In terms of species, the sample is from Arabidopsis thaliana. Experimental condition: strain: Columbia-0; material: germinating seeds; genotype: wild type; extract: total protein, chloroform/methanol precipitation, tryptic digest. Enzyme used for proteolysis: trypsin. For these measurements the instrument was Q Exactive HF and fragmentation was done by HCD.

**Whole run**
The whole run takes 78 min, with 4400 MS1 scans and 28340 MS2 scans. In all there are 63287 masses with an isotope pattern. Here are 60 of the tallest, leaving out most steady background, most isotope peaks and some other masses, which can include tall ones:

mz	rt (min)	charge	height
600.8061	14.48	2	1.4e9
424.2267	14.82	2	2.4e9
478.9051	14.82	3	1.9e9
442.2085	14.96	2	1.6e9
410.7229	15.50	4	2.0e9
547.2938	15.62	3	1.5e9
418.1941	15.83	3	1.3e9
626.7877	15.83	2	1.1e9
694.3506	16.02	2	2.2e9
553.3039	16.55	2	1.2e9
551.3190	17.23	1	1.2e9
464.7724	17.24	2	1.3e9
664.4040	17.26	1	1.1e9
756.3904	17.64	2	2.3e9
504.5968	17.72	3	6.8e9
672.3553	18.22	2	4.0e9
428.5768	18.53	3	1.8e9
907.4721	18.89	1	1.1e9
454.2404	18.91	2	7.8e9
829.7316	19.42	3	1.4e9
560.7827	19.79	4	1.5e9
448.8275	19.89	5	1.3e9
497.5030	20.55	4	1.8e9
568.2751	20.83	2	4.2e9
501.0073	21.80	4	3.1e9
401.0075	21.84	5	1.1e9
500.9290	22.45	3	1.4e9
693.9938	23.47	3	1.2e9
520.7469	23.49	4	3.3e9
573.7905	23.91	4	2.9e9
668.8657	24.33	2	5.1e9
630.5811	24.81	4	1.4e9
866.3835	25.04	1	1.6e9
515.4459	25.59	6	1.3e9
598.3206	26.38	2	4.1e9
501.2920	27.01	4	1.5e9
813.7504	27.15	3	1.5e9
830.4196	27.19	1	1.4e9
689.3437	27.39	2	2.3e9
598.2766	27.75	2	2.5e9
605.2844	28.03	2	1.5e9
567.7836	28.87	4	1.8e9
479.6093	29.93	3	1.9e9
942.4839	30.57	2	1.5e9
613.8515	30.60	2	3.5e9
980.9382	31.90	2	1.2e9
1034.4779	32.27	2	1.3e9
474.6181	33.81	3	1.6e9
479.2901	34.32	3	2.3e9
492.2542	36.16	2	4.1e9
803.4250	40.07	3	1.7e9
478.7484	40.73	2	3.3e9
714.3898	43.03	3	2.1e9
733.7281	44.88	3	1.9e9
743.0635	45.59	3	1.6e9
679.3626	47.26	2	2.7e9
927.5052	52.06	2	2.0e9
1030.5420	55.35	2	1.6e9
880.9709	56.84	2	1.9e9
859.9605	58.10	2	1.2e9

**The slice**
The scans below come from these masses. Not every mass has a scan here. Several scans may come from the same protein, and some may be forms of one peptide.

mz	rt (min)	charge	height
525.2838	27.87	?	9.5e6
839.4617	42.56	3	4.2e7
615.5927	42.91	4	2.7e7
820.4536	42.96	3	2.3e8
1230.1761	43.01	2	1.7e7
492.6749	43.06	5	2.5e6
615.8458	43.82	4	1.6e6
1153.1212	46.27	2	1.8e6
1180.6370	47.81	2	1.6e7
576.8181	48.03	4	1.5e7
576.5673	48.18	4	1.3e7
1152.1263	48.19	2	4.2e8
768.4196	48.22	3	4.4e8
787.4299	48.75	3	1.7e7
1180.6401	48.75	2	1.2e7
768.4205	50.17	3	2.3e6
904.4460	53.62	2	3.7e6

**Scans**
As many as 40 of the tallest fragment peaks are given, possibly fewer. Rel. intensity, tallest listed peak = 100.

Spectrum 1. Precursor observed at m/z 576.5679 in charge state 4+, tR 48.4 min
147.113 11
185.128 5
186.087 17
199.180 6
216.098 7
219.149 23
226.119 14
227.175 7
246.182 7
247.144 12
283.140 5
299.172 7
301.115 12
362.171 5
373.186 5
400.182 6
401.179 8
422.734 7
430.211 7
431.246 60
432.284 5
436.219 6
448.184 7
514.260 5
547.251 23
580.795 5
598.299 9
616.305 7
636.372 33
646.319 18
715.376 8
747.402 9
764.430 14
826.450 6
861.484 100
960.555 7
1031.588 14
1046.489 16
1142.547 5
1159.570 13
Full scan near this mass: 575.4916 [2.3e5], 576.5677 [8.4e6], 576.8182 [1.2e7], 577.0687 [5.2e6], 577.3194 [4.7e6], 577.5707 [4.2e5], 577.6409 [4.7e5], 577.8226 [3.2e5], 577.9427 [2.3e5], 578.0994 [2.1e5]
Peak assignments: y1 +K = 147.113, y2 +V = 246.182, y4 +SV = 432.284, y6 +GF = 636.372, y7 +Q = 764.430, y8 +P = 861.484, y8++ = 431.246, y9 +V = 960.555, y10 +A = 1031.588, b2 +VF = 247.144, b3 +D = 362.171, b5 +GQ = 547.251, b6 +V = 646.319, b10 = 1046.489, b11 +L = 1159.570, y7-NH3 = 747.402, y8-NH3++ = 422.734, b4-H2O = 401.179, b11-NH3 = 1142.547, a2 = 219.149, IA internal = 185.128, GQ internal = 186.087, LI-CO internal = 199.180, SQ internal = 216.098, PQ internal = 226.119, LI internal = 227.175, PQG internal = 283.140, GQL internal = 299.172, DGQ internal = 301.115, DGQV internal = 400.182, PQGF internal = 430.211, FDGQ internal = 448.184, PQGFSV internal = 616.305
Suggested sequence: VFDGQVSQGQLIAVPQGFSVVK
Match probability: 0.99

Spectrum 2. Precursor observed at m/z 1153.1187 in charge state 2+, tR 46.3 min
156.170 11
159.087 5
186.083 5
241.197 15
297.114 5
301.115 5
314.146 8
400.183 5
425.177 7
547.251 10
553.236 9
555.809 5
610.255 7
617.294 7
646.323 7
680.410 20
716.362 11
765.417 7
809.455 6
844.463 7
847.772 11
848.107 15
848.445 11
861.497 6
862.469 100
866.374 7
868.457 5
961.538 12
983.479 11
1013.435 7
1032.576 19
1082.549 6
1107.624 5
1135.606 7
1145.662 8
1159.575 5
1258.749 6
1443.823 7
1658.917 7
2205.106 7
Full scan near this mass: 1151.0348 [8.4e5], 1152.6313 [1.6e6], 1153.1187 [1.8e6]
Peak assignments: y7 = 765.417, y8 +P = 862.469, y9 +V = 961.538, y10 +A = 1032.576, y11 +I = 1145.662, y12 +L = 1258.749, y14 +GQ = 1443.823, y16 +SQ = 1658.917, b5 = 547.251, b6 +V = 646.323, b11 = 1159.575, y8-H2O = 844.463, DGQ internal = 301.115, QGQ internal = 314.146, DGQV internal = 400.183, PQ(+0.98)GFSV internal = 617.294
Suggested sequence: VFDGQVSQGQLIAVPQ(+0.98)GFSVVK at M+1
Match probability: 0.90

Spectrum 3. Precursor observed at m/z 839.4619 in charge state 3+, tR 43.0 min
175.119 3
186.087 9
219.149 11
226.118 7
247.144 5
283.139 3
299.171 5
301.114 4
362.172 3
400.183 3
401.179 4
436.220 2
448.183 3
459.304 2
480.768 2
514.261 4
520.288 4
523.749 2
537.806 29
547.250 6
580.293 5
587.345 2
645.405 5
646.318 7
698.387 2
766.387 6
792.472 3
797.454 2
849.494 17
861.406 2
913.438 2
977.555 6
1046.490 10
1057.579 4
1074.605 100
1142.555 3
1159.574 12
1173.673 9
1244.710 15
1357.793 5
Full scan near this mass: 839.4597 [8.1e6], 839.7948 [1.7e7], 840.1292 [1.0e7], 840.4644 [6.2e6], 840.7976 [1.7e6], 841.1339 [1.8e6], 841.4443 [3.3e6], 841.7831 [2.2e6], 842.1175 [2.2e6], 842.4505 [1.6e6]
Against scan 1, this peptide measures about 213.12 Da heavier. The peaks in common include that scan's b2, b3, b5, b6, b10 and b11. Shifted by that mass: that scan's y2 to 459.304 (y3 here), y4 to 645.405 (y5 here), y6 to 849.494 (y7 here), y7 to 977.555 (y8 here), y8 to 1074.605 (y9 here).
Peak assignments: y1 +R = 175.119, y3 +VK(+57.02) = 459.304, y5 +SV = 645.405, y6 +F = 792.472, y7 +G = 849.494, y8 +Q = 977.555, y9 +P = 1074.605, y9++ = 537.806, y10 +V = 1173.673, y10++ = 587.345, y11 +A = 1244.710, y12 +I = 1357.793, b2 +VF = 247.144, b3 +D = 362.172, b5 +GQ = 547.250, b6 +V = 646.318, b8 +SQ = 861.406, b10 +GQ = 1046.490, b11 +L = 1159.574, y8-NH3++ = 480.768, y9-NH3 = 1057.579, b4-H2O = 401.179, b11-NH3 = 1142.555, a2 = 219.149, GQ internal = 186.087, PQ internal = 226.118, PQG internal = 283.139, GQL internal = 299.171, DGQ internal = 301.114, DGQV internal = 400.183, FDGQ internal = 448.183
Suggested sequence: VFDGQVSQGQLIAVPQGFSVVK(+57.02)R
Match probability: 0.75

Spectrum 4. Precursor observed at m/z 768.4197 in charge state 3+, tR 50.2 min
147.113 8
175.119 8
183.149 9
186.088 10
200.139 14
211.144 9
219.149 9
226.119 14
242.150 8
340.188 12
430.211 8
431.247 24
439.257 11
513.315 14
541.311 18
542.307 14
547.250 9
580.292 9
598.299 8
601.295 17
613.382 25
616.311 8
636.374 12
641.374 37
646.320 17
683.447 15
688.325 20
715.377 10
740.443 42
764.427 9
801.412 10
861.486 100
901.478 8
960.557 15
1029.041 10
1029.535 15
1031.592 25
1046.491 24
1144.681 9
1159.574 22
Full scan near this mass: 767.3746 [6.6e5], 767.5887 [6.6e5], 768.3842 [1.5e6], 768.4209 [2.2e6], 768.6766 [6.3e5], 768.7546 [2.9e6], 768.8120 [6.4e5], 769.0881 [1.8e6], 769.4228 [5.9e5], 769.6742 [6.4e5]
The same neutral mass as scan 1, in a different charge state, but 2 min later. Shared peaks include that scan's b11, y1, y6, y7, y8, y8++, y9 and y10.
Peak assignments: y1 +K = 147.113, y6 = 636.374, y7 +Q = 764.427, y8 +P = 861.486, y8++ = 431.247, y9 +V = 960.557, y10 +A = 1031.592, y11 +I = 1144.681, b5 = 547.250, b6 +V = 646.320, b10 = 1046.491, b11 +L = 1159.574, a2 = 219.149, GQ internal = 186.088, PQ internal = 226.119, QL internal = 242.150, PQGF internal = 430.211, PQGFSV internal = 616.311
Suggested sequence: VFDGQVSQGQLIAVPQGFSVVK
Match probability: 0.99

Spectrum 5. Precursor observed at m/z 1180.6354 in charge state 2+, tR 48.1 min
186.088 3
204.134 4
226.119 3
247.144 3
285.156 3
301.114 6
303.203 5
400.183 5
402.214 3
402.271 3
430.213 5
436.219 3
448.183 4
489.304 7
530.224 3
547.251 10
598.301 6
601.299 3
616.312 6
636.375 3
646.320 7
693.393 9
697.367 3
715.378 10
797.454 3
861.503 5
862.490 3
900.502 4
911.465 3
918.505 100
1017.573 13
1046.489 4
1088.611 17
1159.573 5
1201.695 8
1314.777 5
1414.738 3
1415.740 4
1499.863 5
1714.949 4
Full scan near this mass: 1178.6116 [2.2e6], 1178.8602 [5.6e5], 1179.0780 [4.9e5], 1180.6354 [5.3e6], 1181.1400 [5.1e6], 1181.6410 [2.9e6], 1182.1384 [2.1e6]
Peak assignments: y9 = 1017.573, b4 = 448.183, b5 +V = 547.251, b5-NH3 = 530.224
Suggested sequence: FDGQVSQGQLIAVPQGFSVVKR
Match probability: 0.60

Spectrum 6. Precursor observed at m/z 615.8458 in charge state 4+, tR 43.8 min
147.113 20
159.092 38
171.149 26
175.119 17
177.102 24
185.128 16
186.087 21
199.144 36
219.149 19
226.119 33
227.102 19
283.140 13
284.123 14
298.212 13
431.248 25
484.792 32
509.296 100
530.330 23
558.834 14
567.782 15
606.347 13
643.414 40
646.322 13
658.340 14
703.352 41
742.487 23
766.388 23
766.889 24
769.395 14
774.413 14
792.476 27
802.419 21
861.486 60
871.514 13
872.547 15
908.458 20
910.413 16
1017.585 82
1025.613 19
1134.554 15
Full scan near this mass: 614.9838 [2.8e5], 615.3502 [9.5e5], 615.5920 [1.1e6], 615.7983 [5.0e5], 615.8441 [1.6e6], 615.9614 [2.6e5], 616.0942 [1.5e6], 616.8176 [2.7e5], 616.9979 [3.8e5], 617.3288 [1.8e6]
Peak assignments: y1 +R = 175.119, y7 = 792.476, y9 +PQ = 1017.585, y9++ = 509.296, y10++ +V = 558.834, b6 = 646.322, a2 = 219.149, PQG internal = 283.140, LIA internal = 298.212
Suggested sequence: VFDGQVSQGQLIAVPQGFSVVKR at M+1
Match probability: 0.60

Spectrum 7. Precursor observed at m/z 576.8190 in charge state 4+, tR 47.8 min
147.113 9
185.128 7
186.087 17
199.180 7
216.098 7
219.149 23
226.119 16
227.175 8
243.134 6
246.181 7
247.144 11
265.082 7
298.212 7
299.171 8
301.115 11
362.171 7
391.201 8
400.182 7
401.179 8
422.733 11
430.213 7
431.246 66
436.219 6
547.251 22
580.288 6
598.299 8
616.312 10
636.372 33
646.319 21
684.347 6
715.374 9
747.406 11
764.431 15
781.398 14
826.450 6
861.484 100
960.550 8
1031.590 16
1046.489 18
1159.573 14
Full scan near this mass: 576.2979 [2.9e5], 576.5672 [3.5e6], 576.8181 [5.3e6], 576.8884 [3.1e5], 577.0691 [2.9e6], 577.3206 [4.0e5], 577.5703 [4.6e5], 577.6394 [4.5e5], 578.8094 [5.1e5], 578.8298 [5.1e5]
Peak assignments: y1 +K = 147.113, y2 +V = 246.181, y6 = 636.372, y7 +Q = 764.431, y8 +P = 861.484, y8++ = 431.246, y9 +V = 960.550, y10 +A = 1031.590, b2 +VF = 247.144, b3 +D = 362.171, b5 +GQ = 547.251, b6 +V = 646.319, b10 = 1046.489, b11 +L = 1159.573, y7-NH3 = 747.406, y8-NH3++ = 422.733, b4-H2O = 401.179, a2 = 219.149, IA internal = 185.128, GQ internal = 186.087, LI-CO internal = 199.180, SQ internal = 216.098, PQ internal = 226.119, LI internal = 227.175, LIA internal = 298.212, GQL internal = 299.171, DGQ internal = 301.115, DGQV internal = 400.182, PQGFSV internal = 616.312
Suggested sequence: VFDGQVSQGQLIAVPQGFSVVK at M+1
Match probability: 0.99

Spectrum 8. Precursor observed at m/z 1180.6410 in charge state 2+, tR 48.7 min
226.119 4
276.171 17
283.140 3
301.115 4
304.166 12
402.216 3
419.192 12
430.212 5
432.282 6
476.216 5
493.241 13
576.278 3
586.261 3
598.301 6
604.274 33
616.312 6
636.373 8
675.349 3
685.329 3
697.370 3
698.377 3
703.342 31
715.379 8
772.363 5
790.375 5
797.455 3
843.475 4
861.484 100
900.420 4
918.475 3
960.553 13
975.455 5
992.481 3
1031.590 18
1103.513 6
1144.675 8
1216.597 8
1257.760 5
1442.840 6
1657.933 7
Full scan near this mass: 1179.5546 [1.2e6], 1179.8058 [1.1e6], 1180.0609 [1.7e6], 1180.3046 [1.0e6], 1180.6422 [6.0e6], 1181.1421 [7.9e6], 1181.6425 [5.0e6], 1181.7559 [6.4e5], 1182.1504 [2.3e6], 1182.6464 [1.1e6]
Against scan 1, this peptide measures about 57.02 Da heavier. Shared peaks include that scan's y4, y6, y8, y9 and y10. Shifted by that mass: that scan's b2 to 304.166, b3 to 419.192, b5 to 604.274, b6 to 703.342, b10 to 1103.513.
Peak assignments: y4 = 432.282, y6 +GF = 636.373, y8 +PQ = 861.484, y9 +V = 960.553, y10 +A = 1031.590, y11 +I = 1144.675, y12 +L = 1257.760, y14 +GQ = 1442.840, y16 +SQ = 1657.933, b2 +(+57.02)-VF = 304.166, b3 +D = 419.192, b4 +G = 476.216, b5 +Q = 604.274, b6 +V = 703.342, b7 +S = 790.375, b9 +QG = 975.455, b10 +Q = 1103.513, b11 +L = 1216.597, y8-H2O = 843.475, b5-H2O = 586.261, b6-H2O = 685.329, b7-H2O = 772.363, b8-H2O = 900.420, a2 = 276.171, a5 = 576.278, a6 = 675.349, PQ internal = 226.119, PQG internal = 283.140, DGQ internal = 301.115, PQGF internal = 430.212, PQGFSV internal = 616.312
Suggested sequence: (+57.02)-VFDGQVSQGQLIAVPQGFSVVK
Match probability: 0.75

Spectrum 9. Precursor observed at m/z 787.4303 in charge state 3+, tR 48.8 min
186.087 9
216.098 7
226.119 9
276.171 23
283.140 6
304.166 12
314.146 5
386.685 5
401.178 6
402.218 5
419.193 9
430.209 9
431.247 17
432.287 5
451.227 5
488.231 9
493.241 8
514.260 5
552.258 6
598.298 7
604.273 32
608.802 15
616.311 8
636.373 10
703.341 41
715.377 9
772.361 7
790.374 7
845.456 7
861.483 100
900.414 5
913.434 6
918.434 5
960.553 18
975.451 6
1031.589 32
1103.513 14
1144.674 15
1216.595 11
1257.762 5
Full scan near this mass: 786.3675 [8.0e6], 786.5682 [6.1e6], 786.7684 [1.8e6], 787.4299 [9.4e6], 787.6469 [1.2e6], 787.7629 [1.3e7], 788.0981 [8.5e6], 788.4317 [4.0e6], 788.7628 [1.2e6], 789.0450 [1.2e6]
Compared with scan 1, this peptide measures about 57.03 Da heavier. Shared peaks include scan 1's y4, y6, y8, y8++, y9 and y10. Moved by the same mass: scan 1's b2 to 304.166, b3 to 419.193, b5 to 604.273, b6 to 703.341, b10 to 1103.513.
Peak assignments: y4 = 432.287, y6 +GF = 636.373, y8 +PQ = 861.483, y8++ = 431.247, y9 +V = 960.553, y10 +A = 1031.589, y11 +I = 1144.674, y12 +L = 1257.762, b2 +(+57.02)-VF = 304.166, b3 +D = 419.193, b5 +GQ = 604.273, b6 +V = 703.341, b7 +S = 790.374, b8 +Q = 918.434, b9 +G = 975.451, b10 +Q = 1103.513, b11 +L = 1216.595, b3-H2O = 401.178, b7-H2O = 772.361, b8-H2O = 900.414, a2 = 276.171, GQ internal = 186.087, SQ internal = 216.098, PQ internal = 226.119, PQG internal = 283.140, QGQ internal = 314.146, PQGF internal = 430.209, PQGFSV internal = 616.311
Suggested sequence: (+57.02)-VFDGQVSQGQLIAVPQGFSVVK
Match probability: 0.75

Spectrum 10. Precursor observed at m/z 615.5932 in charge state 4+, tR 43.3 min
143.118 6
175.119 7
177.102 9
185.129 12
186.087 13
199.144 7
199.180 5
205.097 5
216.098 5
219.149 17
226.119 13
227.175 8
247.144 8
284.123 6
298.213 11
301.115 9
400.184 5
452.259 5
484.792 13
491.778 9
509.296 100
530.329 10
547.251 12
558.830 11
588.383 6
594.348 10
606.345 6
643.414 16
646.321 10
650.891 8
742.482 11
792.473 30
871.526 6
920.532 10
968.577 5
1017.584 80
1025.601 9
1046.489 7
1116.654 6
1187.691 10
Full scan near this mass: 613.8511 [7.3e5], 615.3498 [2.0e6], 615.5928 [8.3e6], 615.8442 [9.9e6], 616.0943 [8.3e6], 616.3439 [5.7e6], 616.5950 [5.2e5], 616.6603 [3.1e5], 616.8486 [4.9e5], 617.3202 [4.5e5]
Against scan 1, this peptide measures about 156.10 Da heavier. Recurring here: that scan's b2, b5, b6 and b10. Shifted by that mass, divided by the ion's charge: scan 1's y4 to 588.383 (y5 here), y6 to 792.473 (y7 here), y7 to 920.532 (y8 here), y8 to 1017.584 (y9 here), y8++ to 509.296 (y9++ here).
Peak assignments: y1 +R = 175.119, y5 = 588.383, y7 +GF = 792.473, y8 +Q = 920.532, y9 +P = 1017.584, y9++ = 509.296, y10 +V = 1116.654, y10++ = 558.830, y11 +A = 1187.691, y11++ = 594.348, y12++ +I = 650.891, b2 +VF = 247.144, b5 +DGQ = 547.251, b6 +V = 646.321, b10 = 1046.489, y8-NH3++ = 452.259, a2 = 219.149, GF-CO internal = 177.102, IA internal = 185.129, GQ internal = 186.087, VV internal = 199.144, LI-CO internal = 199.180, GF internal = 205.097, SQ internal = 216.098, PQ internal = 226.119, LI internal = 227.175, LIA internal = 298.213, DGQ internal = 301.115, DGQV internal = 400.184
Suggested sequence: VFDGQVSQGQLIAVPQGFSVVKR
Match probability: 0.99

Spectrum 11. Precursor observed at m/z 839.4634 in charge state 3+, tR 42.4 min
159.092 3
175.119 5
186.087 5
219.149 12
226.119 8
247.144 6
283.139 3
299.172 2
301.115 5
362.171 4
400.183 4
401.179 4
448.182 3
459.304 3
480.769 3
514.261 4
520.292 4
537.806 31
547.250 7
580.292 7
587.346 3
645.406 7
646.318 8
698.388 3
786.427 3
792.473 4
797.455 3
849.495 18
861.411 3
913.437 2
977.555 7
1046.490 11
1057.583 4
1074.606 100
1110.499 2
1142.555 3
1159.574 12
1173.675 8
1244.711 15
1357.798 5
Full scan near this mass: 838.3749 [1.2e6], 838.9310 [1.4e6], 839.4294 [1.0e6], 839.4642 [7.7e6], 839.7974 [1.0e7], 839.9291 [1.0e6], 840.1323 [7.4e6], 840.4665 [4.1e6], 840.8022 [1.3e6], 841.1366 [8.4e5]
Against scan 10, the neutral mass is about 57.02 Da heavier. Recurring here: scan 10's b2, b5, b6, b10 and y1. Moved by the same mass, divided by the ion's charge: scan 10's y5 to 645.406, y7 to 849.495, y8 to 977.555, y9 to 1074.606, y9++ to 537.806.
Peak assignments: y1 +R = 175.119, y3 +VK(+57.02) = 459.304, y5 +SV = 645.406, y6 +F = 792.473, y7 +G = 849.495, y8 +Q = 977.555, y9 +P = 1074.606, y9++ = 537.806, y10 +V = 1173.675, y10++ = 587.346, y11 +A = 1244.711, y12 +I = 1357.798, b2 +VF = 247.144, b3 +D = 362.171, b5 +GQ = 547.250, b6 +V = 646.318, b8 +SQ = 861.411, b10 +GQ = 1046.490, b11 +L = 1159.574, y8-NH3++ = 480.769, y9-NH3 = 1057.583, b4-H2O = 401.179, b11-NH3 = 1142.555, a2 = 219.149, GQ internal = 186.087, PQ internal = 226.119, PQG internal = 283.139, GQL internal = 299.172, DGQ internal = 301.115, DGQV internal = 400.183, FDGQ internal = 448.182
Suggested sequence: VFDGQVSQGQLIAVPQGFSVVK(+57.02)R
Match probability: 0.75

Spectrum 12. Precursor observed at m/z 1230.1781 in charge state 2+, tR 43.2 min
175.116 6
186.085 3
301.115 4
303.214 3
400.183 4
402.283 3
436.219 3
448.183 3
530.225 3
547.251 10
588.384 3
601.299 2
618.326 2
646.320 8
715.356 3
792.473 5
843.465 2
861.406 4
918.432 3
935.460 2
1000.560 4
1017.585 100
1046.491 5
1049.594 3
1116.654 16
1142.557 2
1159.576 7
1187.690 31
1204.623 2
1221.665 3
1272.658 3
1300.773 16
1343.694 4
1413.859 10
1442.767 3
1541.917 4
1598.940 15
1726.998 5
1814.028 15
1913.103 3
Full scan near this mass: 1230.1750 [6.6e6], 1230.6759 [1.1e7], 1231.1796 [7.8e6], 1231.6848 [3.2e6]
Same neutral mass as scan 10, at another charge and at about the same time. Shared peaks include scan 10's b6, b10, y1, y5, y7, y9, y10 and y11.
Peak assignments: y1 +R = 175.116, y2 +K = 303.214, y3 +V = 402.283, y5 +SV = 588.384, y7 +GF = 792.473, y9 +PQ = 1017.585, y10 +V = 1116.654, y11 +A = 1187.690, y12 +I = 1300.773, y13 +L = 1413.859, y14 +Q = 1541.917, y15 +G = 1598.940, y16 +Q = 1726.998, y17 +S = 1814.028, y18 +V = 1913.103, y20++ +GQ = 1049.594, b5 = 547.251, b6 +V = 646.320, b8 +SQ = 861.406, b9 +G = 918.432, b10 +Q = 1046.491, b11 +L = 1159.576, b12 +I = 1272.658, b13 +A = 1343.694, b14 +V = 1442.767, y9-NH3 = 1000.560, b5-NH3 = 530.225, b11-NH3 = 1142.557, a6 = 618.326, precursor-NH3++ = 1221.665, DGQ internal = 301.115, DGQV internal = 400.183, FDGQ internal = 448.183
Suggested sequence: VFDGQVSQGQLIAVPQGFSVVKR
Match probability: 0.99

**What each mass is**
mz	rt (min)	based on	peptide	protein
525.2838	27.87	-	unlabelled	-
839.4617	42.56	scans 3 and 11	VFDGQVSQGQLIAVPQGFSVVK(+57.02)R (uncertain)	CRA1, if the peptide is right
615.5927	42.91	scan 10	VFDGQVSQGQLIAVPQGFSVVKR	CRA1
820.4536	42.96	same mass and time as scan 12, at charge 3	VFDGQVSQGQLIAVPQGFSVVKR	CRA1
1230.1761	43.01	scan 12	VFDGQVSQGQLIAVPQGFSVVKR	CRA1
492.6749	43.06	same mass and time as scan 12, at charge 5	VFDGQVSQGQLIAVPQGFSVVKR	CRA1
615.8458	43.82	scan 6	VFDGQVSQGQLIAVPQGFSVVKR at M+1 (uncertain)	CRA1, if the peptide is right
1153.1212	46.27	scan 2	VFDGQVSQGQLIAVPQ(+0.98)GFSVVK at M+1	CRA1
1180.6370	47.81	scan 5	FDGQVSQGQLIAVPQGFSVVKR (uncertain)	CRA1, if the peptide is right
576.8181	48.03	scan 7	VFDGQVSQGQLIAVPQGFSVVK at M+1	CRA1
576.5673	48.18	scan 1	VFDGQVSQGQLIAVPQGFSVVK	CRA1
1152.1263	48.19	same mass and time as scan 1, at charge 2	VFDGQVSQGQLIAVPQGFSVVK	CRA1
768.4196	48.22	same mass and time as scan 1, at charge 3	VFDGQVSQGQLIAVPQGFSVVK	CRA1
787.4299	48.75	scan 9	(+57.02)-VFDGQVSQGQLIAVPQGFSVVK (uncertain)	CRA1, if the peptide is right
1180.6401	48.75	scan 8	(+57.02)-VFDGQVSQGQLIAVPQGFSVVK (uncertain)	CRA1, if the peptide is right
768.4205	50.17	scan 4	VFDGQVSQGQLIAVPQGFSVVK	CRA1
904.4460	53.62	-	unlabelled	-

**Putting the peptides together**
- Scans 1, 2, 4, 7, 10 and 12: 2 peptides of 12S seed storage protein CRA1 (CRA1, P15455). These scans cover residues 373-395 of its 472 residues. Scans 3, 5, 6, 8, 9 and 11 may belong here too.